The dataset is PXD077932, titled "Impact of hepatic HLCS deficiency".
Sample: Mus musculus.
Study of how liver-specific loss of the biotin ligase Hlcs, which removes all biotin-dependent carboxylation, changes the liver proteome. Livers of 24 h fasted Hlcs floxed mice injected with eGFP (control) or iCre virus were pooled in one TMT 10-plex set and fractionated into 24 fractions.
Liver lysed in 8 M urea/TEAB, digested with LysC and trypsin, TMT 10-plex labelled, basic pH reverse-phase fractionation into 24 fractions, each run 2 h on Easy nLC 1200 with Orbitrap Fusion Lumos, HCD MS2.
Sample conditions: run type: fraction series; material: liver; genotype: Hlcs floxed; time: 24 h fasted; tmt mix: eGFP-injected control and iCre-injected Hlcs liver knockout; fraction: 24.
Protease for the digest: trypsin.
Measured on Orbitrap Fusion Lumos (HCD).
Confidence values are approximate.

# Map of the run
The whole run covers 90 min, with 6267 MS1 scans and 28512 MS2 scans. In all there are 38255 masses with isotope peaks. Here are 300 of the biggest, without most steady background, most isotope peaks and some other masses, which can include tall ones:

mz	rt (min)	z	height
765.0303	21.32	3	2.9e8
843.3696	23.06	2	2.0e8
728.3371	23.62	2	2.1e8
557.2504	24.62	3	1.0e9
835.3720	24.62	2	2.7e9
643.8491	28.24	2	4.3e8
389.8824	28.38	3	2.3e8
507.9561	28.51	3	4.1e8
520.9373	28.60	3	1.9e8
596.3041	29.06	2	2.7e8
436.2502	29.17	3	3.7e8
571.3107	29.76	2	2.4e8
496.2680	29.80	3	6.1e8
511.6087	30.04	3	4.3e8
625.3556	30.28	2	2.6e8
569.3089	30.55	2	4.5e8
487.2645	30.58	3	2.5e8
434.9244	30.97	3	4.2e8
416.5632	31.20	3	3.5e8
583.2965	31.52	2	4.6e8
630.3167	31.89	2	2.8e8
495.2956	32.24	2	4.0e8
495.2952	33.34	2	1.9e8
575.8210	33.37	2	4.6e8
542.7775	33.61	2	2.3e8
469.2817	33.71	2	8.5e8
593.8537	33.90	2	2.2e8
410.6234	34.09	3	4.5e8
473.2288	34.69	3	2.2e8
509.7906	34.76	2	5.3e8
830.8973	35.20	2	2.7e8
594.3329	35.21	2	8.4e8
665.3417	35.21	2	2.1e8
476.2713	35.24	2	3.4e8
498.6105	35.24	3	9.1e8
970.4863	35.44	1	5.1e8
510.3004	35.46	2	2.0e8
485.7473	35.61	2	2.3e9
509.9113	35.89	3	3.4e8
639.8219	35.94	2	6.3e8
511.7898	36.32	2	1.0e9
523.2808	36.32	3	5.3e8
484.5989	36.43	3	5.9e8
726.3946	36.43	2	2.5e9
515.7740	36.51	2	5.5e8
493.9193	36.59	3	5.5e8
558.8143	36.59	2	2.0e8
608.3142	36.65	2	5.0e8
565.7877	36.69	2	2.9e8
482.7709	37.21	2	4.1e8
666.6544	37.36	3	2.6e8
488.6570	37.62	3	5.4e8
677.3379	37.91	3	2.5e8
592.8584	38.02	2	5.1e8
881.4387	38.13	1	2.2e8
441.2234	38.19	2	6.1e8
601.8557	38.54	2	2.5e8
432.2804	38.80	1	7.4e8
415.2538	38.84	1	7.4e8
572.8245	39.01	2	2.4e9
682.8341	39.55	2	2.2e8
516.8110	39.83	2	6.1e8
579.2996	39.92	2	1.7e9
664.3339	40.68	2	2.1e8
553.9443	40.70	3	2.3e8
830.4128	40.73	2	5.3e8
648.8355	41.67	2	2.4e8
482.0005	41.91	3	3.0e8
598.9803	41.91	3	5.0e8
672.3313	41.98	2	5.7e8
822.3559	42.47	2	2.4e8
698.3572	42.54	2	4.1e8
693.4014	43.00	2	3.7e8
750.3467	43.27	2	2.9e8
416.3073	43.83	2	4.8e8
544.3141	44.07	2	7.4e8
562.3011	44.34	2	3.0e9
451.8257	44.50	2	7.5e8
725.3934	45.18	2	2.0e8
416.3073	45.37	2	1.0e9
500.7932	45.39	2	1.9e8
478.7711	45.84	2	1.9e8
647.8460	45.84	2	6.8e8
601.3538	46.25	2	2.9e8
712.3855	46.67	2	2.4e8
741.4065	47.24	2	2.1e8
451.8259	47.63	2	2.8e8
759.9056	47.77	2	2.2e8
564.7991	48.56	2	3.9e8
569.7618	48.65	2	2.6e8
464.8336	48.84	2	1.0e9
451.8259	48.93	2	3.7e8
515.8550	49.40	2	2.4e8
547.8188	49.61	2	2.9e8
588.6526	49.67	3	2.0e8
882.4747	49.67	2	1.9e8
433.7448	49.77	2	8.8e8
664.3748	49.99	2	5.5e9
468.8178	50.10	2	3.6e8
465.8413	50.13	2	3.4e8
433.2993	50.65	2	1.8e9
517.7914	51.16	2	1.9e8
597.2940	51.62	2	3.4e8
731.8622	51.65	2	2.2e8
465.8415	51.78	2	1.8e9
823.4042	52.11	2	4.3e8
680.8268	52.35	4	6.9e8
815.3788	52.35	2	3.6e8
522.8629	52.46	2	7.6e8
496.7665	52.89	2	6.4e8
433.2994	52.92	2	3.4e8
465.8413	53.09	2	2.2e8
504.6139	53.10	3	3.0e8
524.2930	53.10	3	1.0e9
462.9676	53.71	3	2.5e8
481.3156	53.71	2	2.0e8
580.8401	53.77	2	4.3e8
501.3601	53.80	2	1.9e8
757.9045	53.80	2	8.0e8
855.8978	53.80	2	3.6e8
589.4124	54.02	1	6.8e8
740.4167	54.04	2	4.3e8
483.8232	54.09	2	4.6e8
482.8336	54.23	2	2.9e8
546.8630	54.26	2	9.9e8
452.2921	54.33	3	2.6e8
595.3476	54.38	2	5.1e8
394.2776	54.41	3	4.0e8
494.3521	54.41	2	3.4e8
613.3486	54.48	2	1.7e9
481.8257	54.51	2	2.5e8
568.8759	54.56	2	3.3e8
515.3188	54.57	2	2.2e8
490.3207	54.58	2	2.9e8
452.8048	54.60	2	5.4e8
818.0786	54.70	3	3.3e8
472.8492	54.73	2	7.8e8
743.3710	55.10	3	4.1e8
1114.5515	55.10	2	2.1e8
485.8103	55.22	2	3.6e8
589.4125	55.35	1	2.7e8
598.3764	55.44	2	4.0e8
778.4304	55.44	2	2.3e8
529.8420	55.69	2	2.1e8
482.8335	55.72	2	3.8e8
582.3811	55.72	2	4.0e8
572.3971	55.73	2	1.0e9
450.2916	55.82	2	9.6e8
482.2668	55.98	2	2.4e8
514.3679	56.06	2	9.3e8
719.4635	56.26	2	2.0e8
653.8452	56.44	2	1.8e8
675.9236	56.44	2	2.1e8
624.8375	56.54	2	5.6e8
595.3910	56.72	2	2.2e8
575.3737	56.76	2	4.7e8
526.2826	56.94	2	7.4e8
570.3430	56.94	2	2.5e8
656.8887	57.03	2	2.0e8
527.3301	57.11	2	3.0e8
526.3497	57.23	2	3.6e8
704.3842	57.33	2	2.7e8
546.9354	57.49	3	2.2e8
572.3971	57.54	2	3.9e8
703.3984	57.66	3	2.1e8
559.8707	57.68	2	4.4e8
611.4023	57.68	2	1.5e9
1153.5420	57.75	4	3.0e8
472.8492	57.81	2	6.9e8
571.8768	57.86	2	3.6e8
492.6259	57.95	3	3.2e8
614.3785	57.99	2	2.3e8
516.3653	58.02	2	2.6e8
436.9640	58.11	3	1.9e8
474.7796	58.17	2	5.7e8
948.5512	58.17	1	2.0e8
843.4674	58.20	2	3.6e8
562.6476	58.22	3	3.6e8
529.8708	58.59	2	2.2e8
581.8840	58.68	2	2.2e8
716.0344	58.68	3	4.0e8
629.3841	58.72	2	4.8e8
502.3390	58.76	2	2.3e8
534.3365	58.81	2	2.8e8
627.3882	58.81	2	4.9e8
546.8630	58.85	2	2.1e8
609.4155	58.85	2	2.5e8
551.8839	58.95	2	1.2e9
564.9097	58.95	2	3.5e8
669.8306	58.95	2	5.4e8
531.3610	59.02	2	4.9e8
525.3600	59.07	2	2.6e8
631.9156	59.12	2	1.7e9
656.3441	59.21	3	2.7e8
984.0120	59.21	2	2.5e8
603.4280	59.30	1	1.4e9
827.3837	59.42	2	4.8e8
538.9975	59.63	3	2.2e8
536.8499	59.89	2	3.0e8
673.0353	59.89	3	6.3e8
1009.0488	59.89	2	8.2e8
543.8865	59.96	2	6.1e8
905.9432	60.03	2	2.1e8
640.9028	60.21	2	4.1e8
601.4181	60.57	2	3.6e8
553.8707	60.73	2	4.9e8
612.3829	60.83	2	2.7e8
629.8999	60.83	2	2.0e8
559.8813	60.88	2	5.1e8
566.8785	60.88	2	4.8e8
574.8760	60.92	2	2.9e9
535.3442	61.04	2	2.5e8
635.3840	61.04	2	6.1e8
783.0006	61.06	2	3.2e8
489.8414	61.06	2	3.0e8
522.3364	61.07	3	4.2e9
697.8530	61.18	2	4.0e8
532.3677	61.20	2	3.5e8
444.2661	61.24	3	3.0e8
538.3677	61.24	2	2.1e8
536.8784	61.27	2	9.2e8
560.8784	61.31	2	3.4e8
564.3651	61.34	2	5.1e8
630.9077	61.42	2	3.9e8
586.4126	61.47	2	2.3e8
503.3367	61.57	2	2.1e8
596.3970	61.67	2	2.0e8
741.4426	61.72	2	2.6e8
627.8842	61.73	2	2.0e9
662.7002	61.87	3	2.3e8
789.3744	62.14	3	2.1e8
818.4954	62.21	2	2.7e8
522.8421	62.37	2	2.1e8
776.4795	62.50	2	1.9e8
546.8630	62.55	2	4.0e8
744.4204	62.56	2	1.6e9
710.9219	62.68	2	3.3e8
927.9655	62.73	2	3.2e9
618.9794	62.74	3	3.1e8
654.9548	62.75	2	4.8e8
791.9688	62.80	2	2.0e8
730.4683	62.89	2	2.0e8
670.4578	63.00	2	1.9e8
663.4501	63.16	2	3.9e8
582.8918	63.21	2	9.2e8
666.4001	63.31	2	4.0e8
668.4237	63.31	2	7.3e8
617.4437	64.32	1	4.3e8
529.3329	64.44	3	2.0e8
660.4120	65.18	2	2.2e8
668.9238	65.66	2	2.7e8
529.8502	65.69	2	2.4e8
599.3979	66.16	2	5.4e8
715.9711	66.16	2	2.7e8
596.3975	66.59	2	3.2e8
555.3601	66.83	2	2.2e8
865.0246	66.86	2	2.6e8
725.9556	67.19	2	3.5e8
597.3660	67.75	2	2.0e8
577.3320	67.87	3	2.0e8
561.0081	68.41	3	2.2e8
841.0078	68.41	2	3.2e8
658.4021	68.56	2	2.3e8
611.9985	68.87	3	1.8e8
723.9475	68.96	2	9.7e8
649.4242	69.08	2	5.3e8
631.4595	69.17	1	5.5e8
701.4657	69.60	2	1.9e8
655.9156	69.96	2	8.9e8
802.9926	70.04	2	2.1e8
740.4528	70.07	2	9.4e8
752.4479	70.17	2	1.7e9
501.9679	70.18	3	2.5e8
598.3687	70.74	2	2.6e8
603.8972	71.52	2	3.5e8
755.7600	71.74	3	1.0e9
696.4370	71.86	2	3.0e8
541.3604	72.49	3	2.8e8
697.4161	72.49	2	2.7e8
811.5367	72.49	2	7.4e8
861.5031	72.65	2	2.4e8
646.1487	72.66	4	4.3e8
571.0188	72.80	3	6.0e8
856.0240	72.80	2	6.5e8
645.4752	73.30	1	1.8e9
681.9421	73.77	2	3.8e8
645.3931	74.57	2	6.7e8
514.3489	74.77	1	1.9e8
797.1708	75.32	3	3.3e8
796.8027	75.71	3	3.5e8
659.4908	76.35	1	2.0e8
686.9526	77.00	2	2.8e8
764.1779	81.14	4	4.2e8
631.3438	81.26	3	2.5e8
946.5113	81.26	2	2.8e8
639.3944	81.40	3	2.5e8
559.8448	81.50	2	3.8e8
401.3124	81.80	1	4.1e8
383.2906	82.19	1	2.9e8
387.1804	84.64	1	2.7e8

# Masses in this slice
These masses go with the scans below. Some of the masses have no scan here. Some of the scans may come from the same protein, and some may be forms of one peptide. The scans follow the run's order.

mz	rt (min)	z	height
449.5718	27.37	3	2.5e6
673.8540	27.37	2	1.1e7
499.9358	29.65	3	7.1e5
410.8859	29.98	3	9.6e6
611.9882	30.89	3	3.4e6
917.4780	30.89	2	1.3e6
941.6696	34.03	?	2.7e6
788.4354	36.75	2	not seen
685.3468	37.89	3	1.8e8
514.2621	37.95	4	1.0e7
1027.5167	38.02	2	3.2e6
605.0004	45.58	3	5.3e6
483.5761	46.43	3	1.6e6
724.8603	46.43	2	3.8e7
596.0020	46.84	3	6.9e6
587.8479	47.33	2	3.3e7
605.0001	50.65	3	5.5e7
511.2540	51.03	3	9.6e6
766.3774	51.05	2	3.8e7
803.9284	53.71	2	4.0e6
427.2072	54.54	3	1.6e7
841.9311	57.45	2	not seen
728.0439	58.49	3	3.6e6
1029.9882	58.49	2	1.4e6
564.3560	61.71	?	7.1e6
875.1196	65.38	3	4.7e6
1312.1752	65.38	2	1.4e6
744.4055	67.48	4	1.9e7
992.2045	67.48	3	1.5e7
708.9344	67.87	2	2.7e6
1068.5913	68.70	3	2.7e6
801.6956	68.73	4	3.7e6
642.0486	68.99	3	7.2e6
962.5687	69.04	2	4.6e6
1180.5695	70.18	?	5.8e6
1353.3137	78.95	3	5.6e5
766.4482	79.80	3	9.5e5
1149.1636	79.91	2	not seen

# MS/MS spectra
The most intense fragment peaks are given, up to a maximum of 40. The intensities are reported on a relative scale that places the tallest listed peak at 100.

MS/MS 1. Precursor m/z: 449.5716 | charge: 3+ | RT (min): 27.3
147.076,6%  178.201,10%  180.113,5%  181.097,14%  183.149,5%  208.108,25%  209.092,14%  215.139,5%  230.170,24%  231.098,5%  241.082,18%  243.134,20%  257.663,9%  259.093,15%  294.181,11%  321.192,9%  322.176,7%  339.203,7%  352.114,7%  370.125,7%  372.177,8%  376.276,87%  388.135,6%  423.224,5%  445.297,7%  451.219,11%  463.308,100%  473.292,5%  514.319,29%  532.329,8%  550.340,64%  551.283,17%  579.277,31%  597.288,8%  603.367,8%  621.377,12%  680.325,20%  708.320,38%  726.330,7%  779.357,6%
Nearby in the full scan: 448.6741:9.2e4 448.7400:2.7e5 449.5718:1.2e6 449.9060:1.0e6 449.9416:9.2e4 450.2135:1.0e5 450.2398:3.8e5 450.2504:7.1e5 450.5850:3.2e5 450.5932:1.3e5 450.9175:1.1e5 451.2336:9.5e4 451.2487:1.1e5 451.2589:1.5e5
Assigned peaks:
376.276	y1
463.308	y2
550.340	y3
621.377	y4
339.203	b3
597.288	b5
726.330	b6
445.297	y2-H2O
532.329	y3-H2O
603.367	y4-H2O
208.108	b2-H2O
209.092	b2-NH3
321.192	b3-H2O
322.176	b3-NH3
451.219	b4-NH3
579.277	b5-H2O
708.320	b6-H2O
779.357	b7-H2O
215.139	internal IE-CO
231.098	internal EE-CO
241.082	internal EE-H2O
243.134	internal IE
259.093	internal EE
370.125	internal EEE-H2O
372.177	internal IEE
388.135	internal EEE
230.170	cleaved tag
Peptide: QPIEEEASSK(tmt)
Probability: 0.99
Source protein: Splicing factor 3A subunit 1 (Sf3a1, Q8K4Z5)

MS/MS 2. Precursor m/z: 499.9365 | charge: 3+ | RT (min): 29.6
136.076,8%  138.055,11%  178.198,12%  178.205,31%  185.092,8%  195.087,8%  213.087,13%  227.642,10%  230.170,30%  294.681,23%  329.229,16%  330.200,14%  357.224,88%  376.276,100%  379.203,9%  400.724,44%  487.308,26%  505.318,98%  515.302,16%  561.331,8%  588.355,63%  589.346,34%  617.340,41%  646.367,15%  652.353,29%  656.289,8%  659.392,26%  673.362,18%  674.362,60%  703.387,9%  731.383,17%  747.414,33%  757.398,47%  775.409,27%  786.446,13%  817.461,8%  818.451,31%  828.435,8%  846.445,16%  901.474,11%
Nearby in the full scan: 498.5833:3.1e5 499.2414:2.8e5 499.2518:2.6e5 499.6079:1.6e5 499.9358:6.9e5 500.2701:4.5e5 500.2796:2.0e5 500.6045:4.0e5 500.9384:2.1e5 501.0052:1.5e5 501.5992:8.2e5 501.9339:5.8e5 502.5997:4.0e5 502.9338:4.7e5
Assigned peaks:
376.276	y1
505.318	y2
652.353	y3
357.224	b3
227.642	b4 2+
617.340	b5
674.362	b6
775.409	b7
846.445	b8
487.308	y2-H2O
588.355	y3-CH4SO
659.392	y4-CH4SO
817.461	y6-CH4SO
757.398	b7-H2O
379.203	b7-H2O 2+
828.435	b8-H2O
329.229	a3
589.346	a5
646.367	a6
747.414	a7
818.451	a8
136.076	imm(Y)
230.170	cleaved tag
Peptide: RSLPYGTAM(ox)EK(tmt)
Probability: 0.99
Source protein: Integrin alpha-5 (Itga5, P11688)

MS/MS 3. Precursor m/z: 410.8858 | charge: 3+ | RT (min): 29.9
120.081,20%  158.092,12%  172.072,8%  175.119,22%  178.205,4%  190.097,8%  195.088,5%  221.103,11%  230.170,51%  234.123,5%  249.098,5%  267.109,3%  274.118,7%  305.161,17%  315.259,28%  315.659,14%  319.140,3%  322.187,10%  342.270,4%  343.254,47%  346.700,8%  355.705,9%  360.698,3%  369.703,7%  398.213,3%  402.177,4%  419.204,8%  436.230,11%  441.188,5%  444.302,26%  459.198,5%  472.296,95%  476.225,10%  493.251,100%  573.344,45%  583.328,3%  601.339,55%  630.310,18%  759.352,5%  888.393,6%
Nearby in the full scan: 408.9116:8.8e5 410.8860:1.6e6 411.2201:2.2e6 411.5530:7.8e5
Assigned peaks:
175.119	y1
322.187	y2
436.230	y3
493.251	y4
630.310	y5
315.659	y5 2+
759.352	y6
888.393	y7
343.254	b1
472.296	b2
601.339	b3
369.703	b4 2+
398.213	b5 2+
158.092	y1-NH3
305.161	y2-NH3
419.204	y3-NH3
476.225	y4-NH3
583.328	b3-H2O
360.698	b4-H2O 2+
315.259	a1
444.302	a2
573.344	a3
172.072	internal GN
195.088	internal HG
249.098	internal EH-H2O
267.109	internal EH
319.140	internal GNF
120.081	imm(F)
230.170	cleaved tag
Peptide: (tmt)-IEEHGNFR
Probability: 0.99
Source protein: Major urinary protein 17 (Mup17, B5X0G2)

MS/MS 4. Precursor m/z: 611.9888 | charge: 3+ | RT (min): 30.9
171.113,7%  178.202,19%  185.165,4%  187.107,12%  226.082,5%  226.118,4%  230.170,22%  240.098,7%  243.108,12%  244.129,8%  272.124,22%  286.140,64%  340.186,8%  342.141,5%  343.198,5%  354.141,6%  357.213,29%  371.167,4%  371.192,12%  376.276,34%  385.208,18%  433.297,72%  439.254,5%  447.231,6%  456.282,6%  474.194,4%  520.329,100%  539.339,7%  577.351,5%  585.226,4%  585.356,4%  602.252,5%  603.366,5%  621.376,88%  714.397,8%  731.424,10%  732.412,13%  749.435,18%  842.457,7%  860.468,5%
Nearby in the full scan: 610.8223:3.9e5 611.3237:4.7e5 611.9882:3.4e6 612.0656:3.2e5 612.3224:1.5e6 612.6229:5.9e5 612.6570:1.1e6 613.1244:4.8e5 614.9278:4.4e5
Assigned peaks:
376.276	y1
433.297	y2
520.329	y3
621.376	y4
749.435	y5
439.254	y6 2+
171.113	b2
286.140	b3
385.208	b4
603.366	y4-H2O
731.424	y5-H2O
732.412	y5-NH3
860.468	y6-NH3
357.213	a4
226.118	internal VGS-H2O
243.108	internal NQ
244.129	internal VGS
272.124	internal GDV
343.198	internal VVGS
371.167	internal NQQ
371.192	internal GDVV
230.170	cleaved tag
Peptide: IGDVVGSSGANQQTSGK(tmt)
Probability: 0.99
Source protein: Phospholipase A-2-activating protein (Plaa, P27612)

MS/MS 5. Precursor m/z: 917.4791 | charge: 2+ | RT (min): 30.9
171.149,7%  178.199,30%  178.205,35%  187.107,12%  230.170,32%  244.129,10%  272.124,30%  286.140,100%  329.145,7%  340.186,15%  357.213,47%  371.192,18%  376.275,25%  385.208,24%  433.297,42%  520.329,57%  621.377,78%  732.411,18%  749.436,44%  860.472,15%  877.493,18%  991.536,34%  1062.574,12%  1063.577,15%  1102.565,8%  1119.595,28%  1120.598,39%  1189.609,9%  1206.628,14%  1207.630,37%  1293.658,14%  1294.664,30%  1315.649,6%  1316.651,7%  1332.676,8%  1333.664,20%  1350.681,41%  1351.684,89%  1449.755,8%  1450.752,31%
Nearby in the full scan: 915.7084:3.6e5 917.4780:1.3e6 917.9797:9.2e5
Same neutral mass as scan 4, at another charge and at about the same time. Shared peaks include scan 4's b3, b4, y1, y2, y3, y4 and y5.
Assigned peaks:
376.275	y1
433.297	y2
520.329	y3
621.377	y4
749.436	y5
877.493	y6
991.536	y7
1062.574	y8
1119.595	y9
1206.628	y10
1293.658	y11
1350.681	y12
1449.755	y13
286.140	b3
385.208	b4
732.411	y5-NH3
860.472	y6-NH3
1102.565	y9-NH3
1189.609	y10-NH3
1332.676	y12-H2O
1333.664	y12-NH3
357.213	a4
244.129	internal VGS
272.124	internal GDV
371.192	internal GDVV
230.170	cleaved tag
1063.577	y8 iso1
Peptide: IGDVVGSSGANQQTSGK(tmt)
Probability: 0.99
Source protein: Phospholipase A-2-activating protein (Plaa, P27612)

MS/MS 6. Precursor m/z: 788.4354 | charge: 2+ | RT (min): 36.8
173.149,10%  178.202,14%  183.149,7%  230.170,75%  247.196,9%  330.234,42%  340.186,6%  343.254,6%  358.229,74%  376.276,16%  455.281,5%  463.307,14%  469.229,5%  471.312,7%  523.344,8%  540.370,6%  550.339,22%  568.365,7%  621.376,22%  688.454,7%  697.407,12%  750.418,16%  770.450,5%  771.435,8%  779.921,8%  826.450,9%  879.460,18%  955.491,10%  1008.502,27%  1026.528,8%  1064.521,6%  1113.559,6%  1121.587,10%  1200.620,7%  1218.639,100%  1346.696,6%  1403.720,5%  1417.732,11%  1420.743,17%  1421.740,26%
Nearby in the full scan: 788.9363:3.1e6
Compared with scan 1, this peptide measures about 229.16 Da heavier. Shared peaks include that scan's y1, y2, y3 and y4. Moved by the same mass: scan 1's b3 to 568.365, b5 to 826.450, b6 to 955.491.
Assigned peaks:
376.276	y1
463.307	y2
550.339	y3
621.376	y4
750.418	y5
879.460	y6
1008.502	y7
1121.587	y8
1218.639	y9
358.229	b1
455.281	b2
568.365	b3
697.407	b4
826.450	b5
955.491	b6
1026.528	b7
1113.559	b8
1200.620	y9-H2O
330.234	a1
540.370	a3
779.921	precursor-NH3 2+
340.186	internal PIE
469.229	internal PIEE
230.170	cleaved tag
Peptide: (tmt)-QPIEEEASSK(tmt)
Probability: 0.99
Source protein: Splicing factor 3A subunit 1 (Sf3a1, Q8K4Z5)

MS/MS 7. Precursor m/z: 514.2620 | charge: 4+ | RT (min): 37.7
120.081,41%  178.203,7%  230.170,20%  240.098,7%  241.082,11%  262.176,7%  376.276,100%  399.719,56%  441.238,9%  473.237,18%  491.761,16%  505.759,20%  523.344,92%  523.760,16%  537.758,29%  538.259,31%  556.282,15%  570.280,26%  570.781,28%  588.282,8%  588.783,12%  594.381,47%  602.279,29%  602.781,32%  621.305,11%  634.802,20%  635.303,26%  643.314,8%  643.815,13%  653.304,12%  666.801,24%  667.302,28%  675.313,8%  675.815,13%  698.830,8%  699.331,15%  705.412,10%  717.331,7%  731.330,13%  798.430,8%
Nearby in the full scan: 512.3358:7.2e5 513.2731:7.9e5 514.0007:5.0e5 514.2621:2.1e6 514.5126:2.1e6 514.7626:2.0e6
Assigned peaks:
376.276	y1
523.344	y2
262.176	y2 2+
594.381	y3
798.430	b5
399.719	b5 2+
473.237	b6 2+
537.758	b7 2+
602.279	b8 2+
666.801	b9 2+
705.412	y4-NH3
120.081	imm(F)
230.170	cleaved tag
538.259	b7 2+ iso1
602.781	b8 2+ iso1
667.302	b9 2+ iso1
Peptide: (tmt)-RPAEDM(ox)EEEQAFK(tmt)
Probability: 0.99
Source protein: Heterogeneous nuclear ribonucleoprotein K (Hnrnpk, P61979)

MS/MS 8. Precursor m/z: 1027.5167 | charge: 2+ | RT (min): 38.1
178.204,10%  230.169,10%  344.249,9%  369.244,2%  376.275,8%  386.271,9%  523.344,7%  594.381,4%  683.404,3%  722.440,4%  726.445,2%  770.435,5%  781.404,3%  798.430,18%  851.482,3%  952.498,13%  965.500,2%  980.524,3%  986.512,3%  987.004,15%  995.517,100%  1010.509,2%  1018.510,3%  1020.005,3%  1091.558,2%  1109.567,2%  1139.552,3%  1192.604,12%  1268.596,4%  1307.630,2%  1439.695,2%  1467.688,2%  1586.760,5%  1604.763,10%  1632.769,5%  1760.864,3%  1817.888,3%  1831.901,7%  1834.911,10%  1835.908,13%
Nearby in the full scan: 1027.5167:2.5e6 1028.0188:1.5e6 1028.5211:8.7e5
The same neutral mass as scan 7, at another charge and at about the same time. Shared peaks include scan 7's b5, y1, y2 and y3.
Assigned peaks:
376.275	y1
523.344	y2
594.381	y3
722.440	y4
851.482	y5
980.524	y6
1109.567	y7
386.271	b1
683.404	b4
798.430	b5
1091.558	y7-H2O
1192.604	y8-CH4SO
1307.630	y9-CH4SO
1604.763	y12-CH4SO
781.404	b5-NH3
1010.509	b7-CH4SO
1139.552	b8-CH4SO
1268.596	b9-CH4SO
1467.688	b11-CH4SO
770.435	a5
995.517	precursor-CH4SO 2+
1018.510	precursor-H2O 2+
230.169	cleaved tag
Peptide: (tmt)-RPAEDM(ox)EEEQAFK(tmt)
Probability: 0.99
Source protein: Heterogeneous nuclear ribonucleoprotein K (Hnrnpk, P61979)

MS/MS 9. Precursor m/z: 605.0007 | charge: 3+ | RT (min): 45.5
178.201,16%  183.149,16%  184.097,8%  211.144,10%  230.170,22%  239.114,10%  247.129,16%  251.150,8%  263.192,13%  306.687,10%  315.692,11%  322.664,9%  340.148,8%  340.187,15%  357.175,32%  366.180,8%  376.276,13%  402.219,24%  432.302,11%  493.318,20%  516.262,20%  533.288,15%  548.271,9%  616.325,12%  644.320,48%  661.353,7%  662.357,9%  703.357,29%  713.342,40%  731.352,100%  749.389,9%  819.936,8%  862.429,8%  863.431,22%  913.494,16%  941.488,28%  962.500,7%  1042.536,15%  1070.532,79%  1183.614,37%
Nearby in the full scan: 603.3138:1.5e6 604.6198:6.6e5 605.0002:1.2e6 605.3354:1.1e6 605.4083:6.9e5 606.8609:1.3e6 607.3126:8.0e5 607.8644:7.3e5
Assigned peaks:
376.276	y1
315.692	y3 2+
402.219	b2
516.262	b3
644.320	b4
731.352	b5
941.488	b7
1070.532	b8
1183.614	b9
306.687	y3-H2O 2+
713.342	b5-H2O
616.325	a4
703.357	a5
913.494	a7
1042.536	a8
183.149	internal PI-CO
211.144	internal PI
340.187	internal PIE
230.170	cleaved tag
Peptide: (tmt)-GDNQSPIELH(ox)TK(tmt)
Probability: 0.25
Source protein: Carbonic anhydrase 3 (Ca3, P16015), if the peptide is right

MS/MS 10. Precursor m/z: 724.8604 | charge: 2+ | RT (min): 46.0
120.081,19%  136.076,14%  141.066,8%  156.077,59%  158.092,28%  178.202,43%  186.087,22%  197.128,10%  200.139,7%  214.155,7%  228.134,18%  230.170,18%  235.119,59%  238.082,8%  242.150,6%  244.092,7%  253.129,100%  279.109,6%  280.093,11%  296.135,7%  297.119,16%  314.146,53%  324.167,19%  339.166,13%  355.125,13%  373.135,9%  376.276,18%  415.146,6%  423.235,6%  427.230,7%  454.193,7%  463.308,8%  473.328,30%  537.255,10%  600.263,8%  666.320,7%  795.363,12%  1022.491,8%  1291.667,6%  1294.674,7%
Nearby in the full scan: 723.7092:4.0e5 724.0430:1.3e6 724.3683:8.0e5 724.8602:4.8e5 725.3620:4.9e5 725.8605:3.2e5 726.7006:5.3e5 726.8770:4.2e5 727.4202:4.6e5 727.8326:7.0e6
Assigned peaks:
156.077	y1
253.129	y2
324.167	y3
423.235	y4
666.320	y6
795.363	y7
1022.491	y9
186.087	b2
314.146	b3
427.230	b4
235.119	y2-H2O
296.135	b3-H2O
297.119	b3-NH3
158.092	a2
200.139	internal LN-CO
214.155	internal QL-CO
228.134	internal LN
242.150	internal QL
244.092	internal QD
355.125	internal EQD-H2O
373.135	internal EQD
Peptide: NAQLNIEQDVAPH
Probability: 0.99
Source protein: Nicotinamide phosphoribosyltransferase (Nampt, Q99KQ4)

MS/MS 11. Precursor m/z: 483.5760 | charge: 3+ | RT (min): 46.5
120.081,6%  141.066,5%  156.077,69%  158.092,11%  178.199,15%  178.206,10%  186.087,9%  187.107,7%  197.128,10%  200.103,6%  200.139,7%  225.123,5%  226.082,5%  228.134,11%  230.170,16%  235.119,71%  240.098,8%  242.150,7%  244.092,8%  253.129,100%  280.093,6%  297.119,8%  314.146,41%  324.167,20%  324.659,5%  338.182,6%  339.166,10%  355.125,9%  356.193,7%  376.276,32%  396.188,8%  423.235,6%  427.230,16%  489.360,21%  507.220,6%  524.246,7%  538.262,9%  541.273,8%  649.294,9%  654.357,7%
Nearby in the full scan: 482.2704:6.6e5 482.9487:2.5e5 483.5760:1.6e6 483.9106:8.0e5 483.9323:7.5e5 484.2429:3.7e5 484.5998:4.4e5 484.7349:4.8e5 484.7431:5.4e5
The same neutral mass as scan 10, at another charge and at about the same time. Shared peaks include scan 10's b2, b3, b4, y1, y2, y3 and y4.
Assigned peaks:
156.077	y1
253.129	y2
324.167	y3
423.235	y4
538.262	y5
186.087	b2
314.146	b3
427.230	b4
541.273	b5
654.357	b6
235.119	y2-H2O
649.294	y6-NH3
324.659	y6-H2O 2+
297.119	b3-NH3
524.246	b5-NH3
158.092	a2
200.103	internal AQ
200.139	internal LN-CO
228.134	internal LN
242.150	internal QL
244.092	internal QD
356.193	internal QLN
Peptide: NAQLNIEQDVAPH
Probability: 0.99
Source protein: Nicotinamide phosphoribosyltransferase (Nampt, Q99KQ4)

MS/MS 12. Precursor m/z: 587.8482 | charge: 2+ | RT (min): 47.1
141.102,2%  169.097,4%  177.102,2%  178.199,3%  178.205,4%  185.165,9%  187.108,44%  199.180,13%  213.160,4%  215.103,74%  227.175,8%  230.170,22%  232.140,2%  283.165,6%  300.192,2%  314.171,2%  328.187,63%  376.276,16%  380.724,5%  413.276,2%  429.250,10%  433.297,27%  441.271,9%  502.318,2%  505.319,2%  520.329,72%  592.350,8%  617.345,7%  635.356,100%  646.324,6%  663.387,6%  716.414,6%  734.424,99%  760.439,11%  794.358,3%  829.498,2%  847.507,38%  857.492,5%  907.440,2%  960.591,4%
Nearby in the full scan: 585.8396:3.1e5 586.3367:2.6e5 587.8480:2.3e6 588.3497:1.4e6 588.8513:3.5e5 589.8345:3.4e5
Assigned peaks:
376.276	y1
433.297	y2
520.329	y3
635.356	y4
734.424	y5
847.507	y6
960.591	y7
215.103	b2
328.187	b3
441.271	b4
502.318	y3-H2O
617.345	y4-H2O
716.414	y5-H2O
829.498	y6-H2O
187.108	a2
300.192	a3
413.276	a4
185.165	internal VI-CO
199.180	internal II-CO
213.160	internal VI
227.175	internal II
230.170	cleaved tag
Peptide: DVIIVDSGK(tmt)
Probability: 0.99
Source protein: Peptidyl-prolyl cis-trans isomerase B (Ppib, P24369)

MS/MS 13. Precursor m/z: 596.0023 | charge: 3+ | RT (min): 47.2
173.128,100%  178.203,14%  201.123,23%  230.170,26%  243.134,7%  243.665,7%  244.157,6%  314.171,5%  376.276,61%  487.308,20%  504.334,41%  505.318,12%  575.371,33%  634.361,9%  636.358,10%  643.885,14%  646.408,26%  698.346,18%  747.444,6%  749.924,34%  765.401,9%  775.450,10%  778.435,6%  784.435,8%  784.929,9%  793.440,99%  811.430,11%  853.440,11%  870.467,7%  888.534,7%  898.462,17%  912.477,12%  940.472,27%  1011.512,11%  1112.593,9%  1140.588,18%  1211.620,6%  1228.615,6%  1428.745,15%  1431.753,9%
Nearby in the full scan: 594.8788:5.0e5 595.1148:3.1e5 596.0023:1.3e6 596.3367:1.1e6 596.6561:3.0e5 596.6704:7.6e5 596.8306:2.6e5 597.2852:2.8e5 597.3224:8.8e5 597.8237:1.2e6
Assigned peaks:
376.276	y1
504.334	y2
575.371	y3
646.408	y4
775.450	y5
888.534	y6
643.885	y9 2+
749.924	y11 2+
793.440	y12 2+
201.123	b2
898.462	b8
1140.588	b10
1211.620	b11
487.308	y2-NH3
244.157	y2-NH3 2+
784.435	y12-H2O 2+
784.929	y12-NH3 2+
173.128	a2
870.467	a8
1112.593	a10
243.134	internal LE
314.171	internal LEA
230.170	cleaved tag
Peptide: TVSPDRLELEAAQK(tmt)
Probability: 0.99
Source protein: Importin subunit beta-1 (Kpnb1, P70168)

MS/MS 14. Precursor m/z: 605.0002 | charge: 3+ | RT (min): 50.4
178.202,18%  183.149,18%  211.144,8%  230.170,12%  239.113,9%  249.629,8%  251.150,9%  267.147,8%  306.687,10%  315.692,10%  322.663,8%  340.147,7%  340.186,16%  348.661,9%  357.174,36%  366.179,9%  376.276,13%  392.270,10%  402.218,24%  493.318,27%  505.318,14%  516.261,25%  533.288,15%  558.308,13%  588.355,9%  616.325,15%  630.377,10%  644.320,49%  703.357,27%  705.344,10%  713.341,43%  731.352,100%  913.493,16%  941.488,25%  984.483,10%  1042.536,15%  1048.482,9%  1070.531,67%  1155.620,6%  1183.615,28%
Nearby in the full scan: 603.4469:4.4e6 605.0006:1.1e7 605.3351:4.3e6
Assigned peaks:
376.276	y1
630.377	y3
315.692	y3 2+
402.218	b2
516.261	b3
644.320	b4
731.352	b5
941.488	b7
1070.531	b8
1183.615	b9
306.687	y3-H2O 2+
713.341	b5-H2O
616.325	a4
703.357	a5
913.493	a7
1042.536	a8
1155.620	a9
183.149	internal PI-CO
211.144	internal PI
267.147	internal LH(ox)
340.186	internal PIE
230.170	cleaved tag
Peptide: (tmt)-GDNQSPIELH(ox)TK(tmt)
Probability: 0.25
Source protein: Carbonic anhydrase 3 (Ca3, P16015), if the peptide is right

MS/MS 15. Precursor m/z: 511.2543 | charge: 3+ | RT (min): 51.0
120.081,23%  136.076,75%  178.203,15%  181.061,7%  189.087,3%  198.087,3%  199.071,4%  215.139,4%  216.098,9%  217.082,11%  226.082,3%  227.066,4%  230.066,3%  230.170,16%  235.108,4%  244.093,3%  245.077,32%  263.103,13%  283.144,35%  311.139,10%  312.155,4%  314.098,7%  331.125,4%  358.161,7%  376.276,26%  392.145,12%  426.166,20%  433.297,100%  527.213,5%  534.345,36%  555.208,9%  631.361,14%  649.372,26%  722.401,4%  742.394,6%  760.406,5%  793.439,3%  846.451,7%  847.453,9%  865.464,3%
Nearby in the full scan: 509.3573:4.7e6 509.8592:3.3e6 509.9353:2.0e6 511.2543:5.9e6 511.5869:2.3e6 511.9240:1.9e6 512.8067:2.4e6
Assigned peaks:
376.276	y1
433.297	y2
534.345	y3
649.372	y4
311.139	b2
426.166	b3
555.208	b4
631.361	y4-H2O
760.406	y5-NH3
846.451	y6-H2O
283.144	a2
527.213	a4
189.087	internal DT-CO
198.087	internal SQ-H2O
199.071	internal DT-H2O
216.098	internal SQ
217.082	internal DT
227.066	internal DE-H2O
235.108	internal FD-CO
244.093	internal QD
245.077	internal DE
263.103	internal FD
331.125	internal SQD
358.161	internal DEI
392.145	internal FDE
120.081	imm(F)
136.076	imm(Y)
230.170	cleaved tag
Peptide: YFDEISQDTGK(tmt)
Probability: 0.99
Source protein: Eukaryotic peptide chain release factor subunit 1 (Etf1, Q8BWY3)

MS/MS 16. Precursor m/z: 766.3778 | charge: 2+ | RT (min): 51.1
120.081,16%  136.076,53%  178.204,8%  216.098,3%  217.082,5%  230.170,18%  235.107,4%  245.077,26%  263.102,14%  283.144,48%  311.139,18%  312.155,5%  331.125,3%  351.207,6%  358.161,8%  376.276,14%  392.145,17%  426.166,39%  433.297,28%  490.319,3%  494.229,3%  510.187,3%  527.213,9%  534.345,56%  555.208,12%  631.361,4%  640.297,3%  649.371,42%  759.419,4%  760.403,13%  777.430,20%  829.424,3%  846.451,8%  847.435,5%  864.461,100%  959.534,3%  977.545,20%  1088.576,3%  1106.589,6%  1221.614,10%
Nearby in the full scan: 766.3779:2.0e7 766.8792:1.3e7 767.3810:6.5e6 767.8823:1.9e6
Same neutral mass as scan 15, in a different charge state and at about the same time. Shared peaks include that scan's b2, b3, b4, y1, y2, y3 and y4.
Assigned peaks:
376.276	y1
433.297	y2
534.345	y3
649.371	y4
777.430	y5
864.461	y6
977.545	y7
1106.589	y8
1221.614	y9
311.139	b2
426.166	b3
555.208	b4
631.361	y4-H2O
759.419	y5-H2O
760.403	y5-NH3
846.451	y6-H2O
847.435	y6-NH3
959.534	y7-H2O
1088.576	y8-H2O
283.144	a2
527.213	a4
216.098	internal SQ
217.082	internal DT
235.107	internal FD-CO
245.077	internal DE
263.102	internal FD
331.125	internal SQD
358.161	internal DEI
392.145	internal FDE
120.081	imm(F)
136.076	imm(Y)
230.170	cleaved tag
Peptide: YFDEISQDTGK(tmt)
Probability: 0.99
Source protein: Eukaryotic peptide chain release factor subunit 1 (Etf1, Q8BWY3)

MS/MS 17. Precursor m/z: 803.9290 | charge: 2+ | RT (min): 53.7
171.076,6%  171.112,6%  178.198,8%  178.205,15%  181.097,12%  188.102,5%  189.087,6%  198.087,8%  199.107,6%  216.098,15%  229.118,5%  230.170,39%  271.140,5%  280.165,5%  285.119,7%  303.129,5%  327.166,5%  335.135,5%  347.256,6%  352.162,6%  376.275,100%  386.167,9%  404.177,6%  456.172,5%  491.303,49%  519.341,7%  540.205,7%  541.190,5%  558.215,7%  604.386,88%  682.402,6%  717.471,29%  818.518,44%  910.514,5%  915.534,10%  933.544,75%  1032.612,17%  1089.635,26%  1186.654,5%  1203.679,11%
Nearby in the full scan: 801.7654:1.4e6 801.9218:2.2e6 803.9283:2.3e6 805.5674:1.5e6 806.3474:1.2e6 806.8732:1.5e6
Assigned peaks:
376.275	y1
491.303	y2
604.386	y3
717.471	y4
818.518	y5
933.544	y6
1032.612	y7
1089.635	y8
1203.679	y9
189.087	b2
303.129	b3
404.177	b4
915.534	y6-H2O
1186.654	y9-NH3
171.076	b2-H2O
285.119	b3-H2O
386.167	b4-H2O
558.215	b6-NH3
188.102	internal NT-CO
198.087	internal NT-H2O
216.098	internal NT
229.118	internal LD
271.140	internal NGV
230.170	cleaved tag
Peptide: TSNTNGVDTILDK(tmt)
Probability: 0.99
Source protein: Long-chain fatty acid transport protein 2 (Slc27a2, O35488)

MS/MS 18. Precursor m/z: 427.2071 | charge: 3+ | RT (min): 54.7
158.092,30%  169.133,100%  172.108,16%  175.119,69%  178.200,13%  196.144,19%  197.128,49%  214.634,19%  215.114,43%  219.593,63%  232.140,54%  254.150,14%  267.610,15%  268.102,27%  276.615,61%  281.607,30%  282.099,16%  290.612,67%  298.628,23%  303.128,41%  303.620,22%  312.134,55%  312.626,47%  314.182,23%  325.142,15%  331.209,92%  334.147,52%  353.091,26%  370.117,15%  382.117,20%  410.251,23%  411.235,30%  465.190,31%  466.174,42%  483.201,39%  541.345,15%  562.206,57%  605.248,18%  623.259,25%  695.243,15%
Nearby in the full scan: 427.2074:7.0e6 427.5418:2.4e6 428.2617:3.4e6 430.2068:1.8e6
Assigned peaks: no assignments
Peptide: no reliable match

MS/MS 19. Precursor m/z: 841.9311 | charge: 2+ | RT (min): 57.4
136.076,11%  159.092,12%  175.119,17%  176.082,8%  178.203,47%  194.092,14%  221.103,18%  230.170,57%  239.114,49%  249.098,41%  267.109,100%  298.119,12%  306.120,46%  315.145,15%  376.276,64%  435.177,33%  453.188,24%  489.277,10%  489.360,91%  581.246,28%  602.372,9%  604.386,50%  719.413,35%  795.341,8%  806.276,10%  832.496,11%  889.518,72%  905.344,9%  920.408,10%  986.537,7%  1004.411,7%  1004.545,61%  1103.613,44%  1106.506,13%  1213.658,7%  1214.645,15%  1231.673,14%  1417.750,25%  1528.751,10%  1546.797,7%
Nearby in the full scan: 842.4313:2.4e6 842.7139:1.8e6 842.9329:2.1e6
Assigned peaks:
376.276	y1
489.360	y2
604.386	y3
719.413	y4
832.496	y5
889.518	y6
267.109	b2
453.188	b3
581.246	b4
986.537	y7-NH3
1213.658	y9-NH3
249.098	b2-H2O
435.177	b3-H2O
239.114	a2
315.145	internal WQ
159.092	imm(W)
230.170	cleaved tag
Peptide: HEWQVNGLDDIK(tmt)
Probability: 0.90
Source protein: Cofilin-2 (Cfl2, P45591)

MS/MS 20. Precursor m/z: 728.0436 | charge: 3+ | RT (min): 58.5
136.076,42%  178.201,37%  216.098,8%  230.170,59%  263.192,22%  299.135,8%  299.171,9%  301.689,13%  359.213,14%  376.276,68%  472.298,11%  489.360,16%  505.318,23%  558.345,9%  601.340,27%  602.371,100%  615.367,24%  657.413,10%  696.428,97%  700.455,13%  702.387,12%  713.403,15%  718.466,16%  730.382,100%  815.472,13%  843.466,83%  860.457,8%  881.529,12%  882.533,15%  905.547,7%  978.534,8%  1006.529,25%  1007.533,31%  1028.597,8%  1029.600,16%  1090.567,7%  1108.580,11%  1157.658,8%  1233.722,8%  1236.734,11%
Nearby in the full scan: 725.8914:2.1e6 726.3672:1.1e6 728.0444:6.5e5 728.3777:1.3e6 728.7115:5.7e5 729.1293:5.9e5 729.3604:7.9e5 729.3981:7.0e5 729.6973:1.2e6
Assigned peaks:
376.276	y1
505.318	y2
602.371	y3
301.689	y3 2+
860.457	y5
359.213	b1
472.298	b2
601.340	b3
730.382	b4
843.466	b5
1006.529	b6
713.403	y4-H2O
702.387	a4
815.472	a5
978.534	a6
216.098	internal TN
136.076	imm(Y)
230.170	cleaved tag
1007.533	b6 iso1
Peptide: (tmt)-EIEELYTNTEEPEK(tmt)
Probability: 0.99
Source protein: Sucrase-isomaltase, intestinal (Mgam, A0A571BF69)

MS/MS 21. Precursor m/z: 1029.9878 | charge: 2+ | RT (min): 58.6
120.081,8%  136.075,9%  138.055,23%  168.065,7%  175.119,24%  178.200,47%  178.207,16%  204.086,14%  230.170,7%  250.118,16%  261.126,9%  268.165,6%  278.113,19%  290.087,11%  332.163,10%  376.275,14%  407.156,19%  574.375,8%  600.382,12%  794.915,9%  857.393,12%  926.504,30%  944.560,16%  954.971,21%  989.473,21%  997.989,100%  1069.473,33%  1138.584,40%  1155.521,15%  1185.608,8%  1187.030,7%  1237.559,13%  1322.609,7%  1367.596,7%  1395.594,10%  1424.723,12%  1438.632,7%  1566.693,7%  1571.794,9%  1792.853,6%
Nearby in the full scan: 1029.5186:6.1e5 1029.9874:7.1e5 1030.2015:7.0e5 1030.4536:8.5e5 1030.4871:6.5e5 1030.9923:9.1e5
Assigned peaks:
175.119	y1
600.382	y5
278.113	b2
407.156	b3
857.393	b6
1069.473	b8
926.504	y8-CH4SO
1138.584	y10-CH4SO
1395.594	b11-CH4SO
250.118	a2
997.989	precursor-CH4SO 2+
120.081	imm(F)
136.075	imm(Y)
Peptide: NYEFFRPDNM(ox)EAQLIR
Probability: 0.85
Source protein: 6-phosphofructo-2-kinase/fructose-2,6-bisphosphatase 1 (Pfkfb1, P70266)

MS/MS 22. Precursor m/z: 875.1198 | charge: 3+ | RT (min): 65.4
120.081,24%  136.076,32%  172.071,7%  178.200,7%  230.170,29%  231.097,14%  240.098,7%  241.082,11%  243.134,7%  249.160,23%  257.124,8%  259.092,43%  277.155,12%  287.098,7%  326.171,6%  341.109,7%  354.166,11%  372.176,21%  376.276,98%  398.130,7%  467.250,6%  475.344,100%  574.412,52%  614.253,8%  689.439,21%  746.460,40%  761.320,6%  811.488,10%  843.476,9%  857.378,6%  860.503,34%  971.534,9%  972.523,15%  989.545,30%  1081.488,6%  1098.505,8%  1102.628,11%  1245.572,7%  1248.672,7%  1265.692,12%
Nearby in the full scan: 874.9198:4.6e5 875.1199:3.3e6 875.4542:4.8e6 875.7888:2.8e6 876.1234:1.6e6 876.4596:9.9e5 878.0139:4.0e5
Assigned peaks:
376.276	y1
475.344	y2
574.412	y3
689.439	y4
746.460	y5
860.503	y6
989.545	y7
1102.628	y8
1265.692	y9
259.092	b2
372.176	b3
1098.505	b10
1245.572	b11
843.476	y6-NH3
971.534	y7-H2O
972.523	y7-NH3
1248.672	y9-NH3
241.082	b2-H2O
354.166	b3-H2O
467.250	b4-H2O
1081.488	b10-NH3
231.097	a2
172.071	internal GN
243.134	internal EI
249.160	internal IY-CO
257.124	internal QQ
277.155	internal IY
287.098	internal NGD
120.081	imm(F)
136.076	imm(Y)
230.170	cleaved tag
Peptide: EEIIGNGEQQFIYIENGDVVK(tmt)
Probability: 0.99
Source protein: Endoribonuclease LACTB2 (Lactb2, Q99KR3)

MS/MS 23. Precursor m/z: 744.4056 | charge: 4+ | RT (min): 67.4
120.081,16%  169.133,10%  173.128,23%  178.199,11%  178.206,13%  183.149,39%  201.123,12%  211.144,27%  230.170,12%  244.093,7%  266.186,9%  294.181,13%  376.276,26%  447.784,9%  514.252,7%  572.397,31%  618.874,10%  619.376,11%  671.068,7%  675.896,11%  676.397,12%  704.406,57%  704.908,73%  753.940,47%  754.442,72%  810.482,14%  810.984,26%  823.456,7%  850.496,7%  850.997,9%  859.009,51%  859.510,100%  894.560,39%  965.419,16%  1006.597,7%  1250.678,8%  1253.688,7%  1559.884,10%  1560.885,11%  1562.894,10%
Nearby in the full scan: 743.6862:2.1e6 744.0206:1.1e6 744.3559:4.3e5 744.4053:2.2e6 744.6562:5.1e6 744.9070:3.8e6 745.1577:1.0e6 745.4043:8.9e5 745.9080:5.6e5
Assigned peaks:
376.276	y1
572.397	y3
894.560	y6
447.784	y6 2+
618.874	y8 2+
675.896	y9 2+
704.406	y10 2+
753.940	y11 2+
810.482	y12 2+
859.009	y13 2+
201.123	b2
965.419	b9
850.496	y13-NH3 2+
173.128	a2
183.149	internal PL-CO
211.144	internal PL
244.093	internal EN
294.181	internal PPV
514.252	internal GNWR
120.081	imm(F)
230.170	cleaved tag
619.376	y8 2+ iso1
676.397	y9 2+ iso1
704.908	y10 2+ iso1
754.442	y11 2+ iso1
810.984	y12 2+ iso1
850.997	y13-NH3 2+ iso1
859.510	y13 2+ iso1
Peptide: SLFSSAENEPPVPLVGNWRPPQPVK(tmt)
Probability: 0.90
Source protein: Carbonic anhydrase 3 (Ca3, P16015)

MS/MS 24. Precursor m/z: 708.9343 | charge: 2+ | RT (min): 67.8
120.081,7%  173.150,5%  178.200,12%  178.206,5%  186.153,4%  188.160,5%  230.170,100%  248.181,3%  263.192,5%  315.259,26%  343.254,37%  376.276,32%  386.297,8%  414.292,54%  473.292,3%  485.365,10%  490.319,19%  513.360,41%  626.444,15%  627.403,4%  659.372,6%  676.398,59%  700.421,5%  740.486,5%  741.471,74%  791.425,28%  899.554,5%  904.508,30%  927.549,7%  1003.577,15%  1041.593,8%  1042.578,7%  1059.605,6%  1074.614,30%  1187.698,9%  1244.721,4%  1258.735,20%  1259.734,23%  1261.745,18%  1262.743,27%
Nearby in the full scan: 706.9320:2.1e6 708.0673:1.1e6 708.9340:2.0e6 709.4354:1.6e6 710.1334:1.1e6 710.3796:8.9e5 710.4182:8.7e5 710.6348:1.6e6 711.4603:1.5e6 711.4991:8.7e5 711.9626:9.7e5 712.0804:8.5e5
Assigned peaks:
376.276	y1
490.319	y2
676.398	y3
791.425	y4
904.508	y5
1003.577	y6
1074.614	y7
343.254	b1
414.292	b2
513.360	b3
626.444	b4
741.471	b5
927.549	b6
1041.593	b7
473.292	y2-NH3
659.372	y3-NH3
315.259	a1
386.297	a2
485.365	a3
899.554	a6
700.421	precursor-NH3 2+
230.170	cleaved tag
Peptide: (tmt)-LAVLDWNK(tmt)
Probability: 0.99
Source protein: Thialysine N-epsilon-acetyltransferase (Sat2, Q6P8J2)

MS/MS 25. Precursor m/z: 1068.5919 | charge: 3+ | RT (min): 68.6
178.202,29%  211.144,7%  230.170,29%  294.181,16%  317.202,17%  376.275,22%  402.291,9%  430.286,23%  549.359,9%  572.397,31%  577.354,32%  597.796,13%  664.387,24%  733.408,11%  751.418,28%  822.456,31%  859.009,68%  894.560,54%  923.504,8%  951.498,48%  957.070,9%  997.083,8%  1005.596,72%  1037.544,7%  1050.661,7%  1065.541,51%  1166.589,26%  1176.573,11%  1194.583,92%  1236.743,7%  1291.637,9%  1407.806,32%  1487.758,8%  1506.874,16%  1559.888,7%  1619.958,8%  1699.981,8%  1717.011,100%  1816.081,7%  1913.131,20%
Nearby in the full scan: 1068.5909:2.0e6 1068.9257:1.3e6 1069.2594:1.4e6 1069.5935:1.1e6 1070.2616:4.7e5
Relative to scan 23, this peptide measures about 229.16 Da heavier. Shared peaks include scan 23's y1, y3, y6 and y13 2+. Moved by the same mass: scan 23's b2 to 430.286, b9 to 1194.583.
Assigned peaks:
376.275	y1
572.397	y3
894.560	y6
1050.661	y7
1236.743	y8
1407.806	y10
1506.874	y11
1619.958	y12
1717.011	y13
859.009	y13 2+
1816.081	y14
1913.131	y15
957.070	y15 2+
1005.596	y16 2+
317.202	b1
430.286	b2
577.354	b3
664.387	b4
751.418	b5
822.456	b6
951.498	b7
1065.541	b8
1194.583	b9
1291.637	b10
1487.758	b12
1699.981	y13-NH3
997.083	y16-NH3 2+
733.408	b5-H2O
1176.573	b9-H2O
402.291	a2
549.359	a3
923.504	a7
1037.544	a8
1166.589	a9
211.144	internal PL
294.181	internal PPV
230.170	cleaved tag
Peptide: (tmt)-SLFSSAENEPPVPLVGNWRPPQPVK(tmt)
Probability: 0.99
Source protein: Carbonic anhydrase 3 (Ca3, P16015)

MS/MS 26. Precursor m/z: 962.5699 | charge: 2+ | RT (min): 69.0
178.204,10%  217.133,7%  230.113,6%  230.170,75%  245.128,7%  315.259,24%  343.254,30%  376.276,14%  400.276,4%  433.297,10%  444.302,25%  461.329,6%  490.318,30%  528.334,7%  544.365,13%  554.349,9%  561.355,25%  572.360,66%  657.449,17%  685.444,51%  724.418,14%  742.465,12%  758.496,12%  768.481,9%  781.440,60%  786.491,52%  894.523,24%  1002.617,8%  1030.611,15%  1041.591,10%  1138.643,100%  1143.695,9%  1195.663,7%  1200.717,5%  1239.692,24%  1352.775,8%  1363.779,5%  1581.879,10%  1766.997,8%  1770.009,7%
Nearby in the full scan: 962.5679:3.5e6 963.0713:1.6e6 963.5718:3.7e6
Assigned peaks:
376.276	y1
433.297	y2
490.318	y3
561.355	y4
724.418	y5
781.440	y6
894.523	y7
1041.591	y8
1138.643	y9
1239.692	y10
1352.775	y11
1581.879	y13
343.254	b1
444.302	b2
572.360	b3
685.444	b4
786.491	b5
1030.611	b7
1143.695	b8
1200.717	b9
1363.779	b10
554.349	b3-H2O
768.481	b5-H2O
315.259	a1
544.365	a3
657.449	a4
758.496	a5
1002.617	a7
217.133	internal PF-CO
230.113	internal TQ
245.128	internal PF
230.170	cleaved tag
Peptide: (tmt)-ITQLTPFIGYAGGK(tmt)
Probability: 0.99
Source protein: Long-chain fatty acid transport protein 2 (Slc27a2, O35488)

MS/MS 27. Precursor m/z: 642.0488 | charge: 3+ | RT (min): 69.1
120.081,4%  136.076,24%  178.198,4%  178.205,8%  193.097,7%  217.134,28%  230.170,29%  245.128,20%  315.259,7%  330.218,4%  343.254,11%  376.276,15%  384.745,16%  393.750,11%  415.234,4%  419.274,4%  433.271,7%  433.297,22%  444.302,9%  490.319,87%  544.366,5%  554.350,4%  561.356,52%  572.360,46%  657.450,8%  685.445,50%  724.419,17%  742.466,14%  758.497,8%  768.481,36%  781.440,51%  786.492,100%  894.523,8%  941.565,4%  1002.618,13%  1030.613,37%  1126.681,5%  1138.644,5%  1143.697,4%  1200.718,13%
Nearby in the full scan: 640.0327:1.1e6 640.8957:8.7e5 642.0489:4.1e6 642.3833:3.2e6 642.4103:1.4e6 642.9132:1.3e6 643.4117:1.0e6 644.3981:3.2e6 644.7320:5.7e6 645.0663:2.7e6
The same neutral mass as scan 26, in a different charge state and at about the same time. Recurring here: scan 26's y1, y2, y3, y4, y5, y6, y7 and y9.
Assigned peaks:
376.276	y1
433.297	y2
490.319	y3
561.356	y4
724.419	y5
781.440	y6
894.523	y7
1138.644	y9
343.254	b1
444.302	b2
572.360	b3
685.445	b4
786.492	b5
1030.613	b7
1143.697	b8
1200.718	b9
554.350	b3-H2O
768.481	b5-H2O
1126.681	b8-NH3
315.259	a1
544.366	a3
657.450	a4
758.497	a5
1002.618	a7
217.134	internal PF-CO
245.128	internal PF
415.234	internal PFIG
120.081	imm(F)
136.076	imm(Y)
230.170	cleaved tag
Peptide: (tmt)-ITQLTPFIGYAGGK(tmt)
Probability: 0.99
Source protein: Long-chain fatty acid transport protein 2 (Slc27a2, O35488)

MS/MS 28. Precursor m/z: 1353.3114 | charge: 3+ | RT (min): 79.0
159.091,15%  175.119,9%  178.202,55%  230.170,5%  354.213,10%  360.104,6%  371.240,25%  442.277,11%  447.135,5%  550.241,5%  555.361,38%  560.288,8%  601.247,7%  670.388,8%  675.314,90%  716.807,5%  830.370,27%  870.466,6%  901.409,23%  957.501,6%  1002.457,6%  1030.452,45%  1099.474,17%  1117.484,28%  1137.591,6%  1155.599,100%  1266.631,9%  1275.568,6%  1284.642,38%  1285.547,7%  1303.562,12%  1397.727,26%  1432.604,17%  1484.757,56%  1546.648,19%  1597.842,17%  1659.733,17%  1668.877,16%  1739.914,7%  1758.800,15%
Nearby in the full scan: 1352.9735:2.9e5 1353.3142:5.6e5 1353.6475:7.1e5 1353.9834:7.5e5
Assigned peaks:
175.119	y1
371.240	y3
442.277	y4
555.361	y5
670.388	y6
870.466	y8
957.501	y9
1155.599	y11
1284.642	y12
1397.727	y13
1484.757	y14
1597.842	y15
1668.877	y16
1739.914	y17
560.288	b4
675.314	b5
901.409	b7
1030.452	b8
1117.484	b9
1303.562	b10
1432.604	b11
1546.648	b12
1659.733	b13
1758.800	b14
354.213	y3-NH3
1137.591	y11-H2O
1266.631	y12-H2O
1099.474	b9-H2O
1285.547	b10-H2O
1002.457	a8
1275.568	a10
360.104	internal DED
447.135	internal SDED
601.247	internal PTSAED
159.091	imm(W)
230.170	cleaved tag
Peptide: (tmt)-GGSEDPEESWENLVSDEDLAALSLEPTSAEDLAPVR picked at isotope +1
Probability: 0.99
Source protein: ATP-dependent RNA helicase DHX29 (Dhx29, Q6PGC1)

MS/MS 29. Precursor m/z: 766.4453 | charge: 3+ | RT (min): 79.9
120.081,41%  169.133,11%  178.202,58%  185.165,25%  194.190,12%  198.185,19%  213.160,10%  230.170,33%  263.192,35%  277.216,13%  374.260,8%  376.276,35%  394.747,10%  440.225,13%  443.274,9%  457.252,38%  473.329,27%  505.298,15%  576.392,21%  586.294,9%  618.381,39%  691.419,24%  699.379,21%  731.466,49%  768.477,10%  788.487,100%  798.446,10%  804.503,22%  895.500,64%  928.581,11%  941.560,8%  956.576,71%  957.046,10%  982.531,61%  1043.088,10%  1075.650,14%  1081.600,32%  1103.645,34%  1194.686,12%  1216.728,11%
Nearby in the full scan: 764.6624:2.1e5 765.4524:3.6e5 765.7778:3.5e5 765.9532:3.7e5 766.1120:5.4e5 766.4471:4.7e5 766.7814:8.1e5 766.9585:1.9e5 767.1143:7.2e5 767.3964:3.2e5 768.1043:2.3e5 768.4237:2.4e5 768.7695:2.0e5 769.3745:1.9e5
Assigned peaks:
457.252	y4
586.294	y5
699.379	y6
798.446	y7
895.500	y8
982.531	y9
1081.600	y10
1194.686	y11
505.298	b2
618.381	b3
731.466	b4
788.487	b5
956.576	b7
1103.645	b8
1216.728	b9
440.225	y4-NH3
928.581	a7
1075.650	a8
185.165	internal LV-CO
213.160	internal LV
120.081	imm(F)
230.170	cleaved tag
Peptide: (tmt)-QFLLGPAFLVSPVLEPNAR
Probability: 0.99
Source protein: Sucrase-isomaltase, intestinal (Mgam, A0A571BF69)

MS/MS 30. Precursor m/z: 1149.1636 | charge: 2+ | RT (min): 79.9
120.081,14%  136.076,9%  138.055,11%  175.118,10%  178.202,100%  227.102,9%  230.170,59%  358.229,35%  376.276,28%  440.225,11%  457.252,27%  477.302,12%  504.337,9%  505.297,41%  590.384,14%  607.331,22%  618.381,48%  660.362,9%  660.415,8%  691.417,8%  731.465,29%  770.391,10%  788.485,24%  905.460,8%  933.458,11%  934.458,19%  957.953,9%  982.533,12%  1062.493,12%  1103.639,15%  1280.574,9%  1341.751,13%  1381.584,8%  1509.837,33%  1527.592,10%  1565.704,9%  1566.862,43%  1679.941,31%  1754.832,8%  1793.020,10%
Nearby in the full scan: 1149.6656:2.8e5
Same neutral mass as scan 29, at another charge and at about the same time. The peaks in common include that scan's b2, b3, b4, b5, b8, y4 and y9.
Assigned peaks:
175.118	y1
457.252	y4
982.533	y9
1341.751	y12
1509.837	y14
1566.862	y15
1679.941	y16
1793.020	y17
358.229	b1
505.297	b2
618.381	b3
731.465	b4
788.485	b5
1103.639	b8
440.225	y4-NH3
477.302	a2
590.384	a3
227.102	internal EP
120.081	imm(F)
230.170	cleaved tag
Peptide: (tmt)-QFLLGPAFLVSPVLEPNAR
Probability: 0.99
Source protein: Sucrase-isomaltase, intestinal (Mgam, A0A571BF69)

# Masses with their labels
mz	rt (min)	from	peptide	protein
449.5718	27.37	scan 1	QPIEEEASSK(tmt)	Sf3a1
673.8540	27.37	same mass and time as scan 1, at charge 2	QPIEEEASSK(tmt)	Sf3a1
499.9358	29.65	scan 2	RSLPYGTAM(ox)EK(tmt)	Itga5
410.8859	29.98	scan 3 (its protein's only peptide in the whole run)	(tmt)-IEEHGNFR	Mup17 (rests on one peptide)
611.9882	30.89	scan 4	IGDVVGSSGANQQTSGK(tmt)	Plaa
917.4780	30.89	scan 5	IGDVVGSSGANQQTSGK(tmt)	Plaa
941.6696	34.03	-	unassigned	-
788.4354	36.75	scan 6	(tmt)-QPIEEEASSK(tmt)	Sf3a1
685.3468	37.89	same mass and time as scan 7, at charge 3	(tmt)-RPAEDM(ox)EEEQAFK(tmt)	Hnrnpk
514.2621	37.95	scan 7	(tmt)-RPAEDM(ox)EEEQAFK(tmt)	Hnrnpk
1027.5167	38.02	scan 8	(tmt)-RPAEDM(ox)EEEQAFK(tmt)	Hnrnpk
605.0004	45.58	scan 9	(tmt)-GDNQSPIELH(ox)TK(tmt) (only a guess)	Ca3, if the peptide is right
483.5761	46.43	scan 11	NAQLNIEQDVAPH	Nampt
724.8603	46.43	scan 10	NAQLNIEQDVAPH	Nampt
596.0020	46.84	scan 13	TVSPDRLELEAAQK(tmt)	Kpnb1
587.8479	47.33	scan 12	DVIIVDSGK(tmt)	Ppib
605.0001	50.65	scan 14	(tmt)-GDNQSPIELH(ox)TK(tmt) (only a guess)	Ca3, if the peptide is right
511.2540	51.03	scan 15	YFDEISQDTGK(tmt)	Etf1
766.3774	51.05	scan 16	YFDEISQDTGK(tmt)	Etf1
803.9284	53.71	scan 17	TSNTNGVDTILDK(tmt)	Slc27a2
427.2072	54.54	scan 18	unassigned	-
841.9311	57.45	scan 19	HEWQVNGLDDIK(tmt)	Cfl2
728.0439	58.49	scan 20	(tmt)-EIEELYTNTEEPEK(tmt)	Mgam
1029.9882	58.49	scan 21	NYEFFRPDNM(ox)EAQLIR	Pfkfb1
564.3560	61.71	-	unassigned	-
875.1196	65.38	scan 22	EEIIGNGEQQFIYIENGDVVK(tmt)	Lactb2
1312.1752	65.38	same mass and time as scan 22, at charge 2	EEIIGNGEQQFIYIENGDVVK(tmt)	Lactb2
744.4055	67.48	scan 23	SLFSSAENEPPVPLVGNWRPPQPVK(tmt)	Ca3
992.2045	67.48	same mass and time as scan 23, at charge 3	SLFSSAENEPPVPLVGNWRPPQPVK(tmt)	Ca3
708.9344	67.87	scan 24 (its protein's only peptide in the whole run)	(tmt)-LAVLDWNK(tmt)	Sat2 (rests on one peptide)
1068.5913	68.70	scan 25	(tmt)-SLFSSAENEPPVPLVGNWRPPQPVK(tmt)	Ca3
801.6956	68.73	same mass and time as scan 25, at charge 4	(tmt)-SLFSSAENEPPVPLVGNWRPPQPVK(tmt)	Ca3
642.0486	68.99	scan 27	(tmt)-ITQLTPFIGYAGGK(tmt)	Slc27a2
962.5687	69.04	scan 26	(tmt)-ITQLTPFIGYAGGK(tmt)	Slc27a2
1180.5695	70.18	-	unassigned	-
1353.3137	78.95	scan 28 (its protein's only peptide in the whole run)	(tmt)-GGSEDPEESWENLVSDEDLAALSLEPTSAEDLAPVR picked at isotope +1	Dhx29 (rests on one peptide)
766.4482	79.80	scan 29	(tmt)-QFLLGPAFLVSPVLEPNAR	Mgam
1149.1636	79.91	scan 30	(tmt)-QFLLGPAFLVSPVLEPNAR	Mgam

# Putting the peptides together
- Scans 17, 26 and 27: 2 peptides of Long-chain fatty acid transport protein 2 (Slc27a2, O35488). These scans cover residues 185-197 and 429-442 of its 620 residues.
- Scans 20, 29 and 30: 2 peptides of Sucrase-isomaltase, intestinal (Mgam, A0A571BF69). These scans cover residues 1627-1645 and 2266-2279 of its 3616 residues.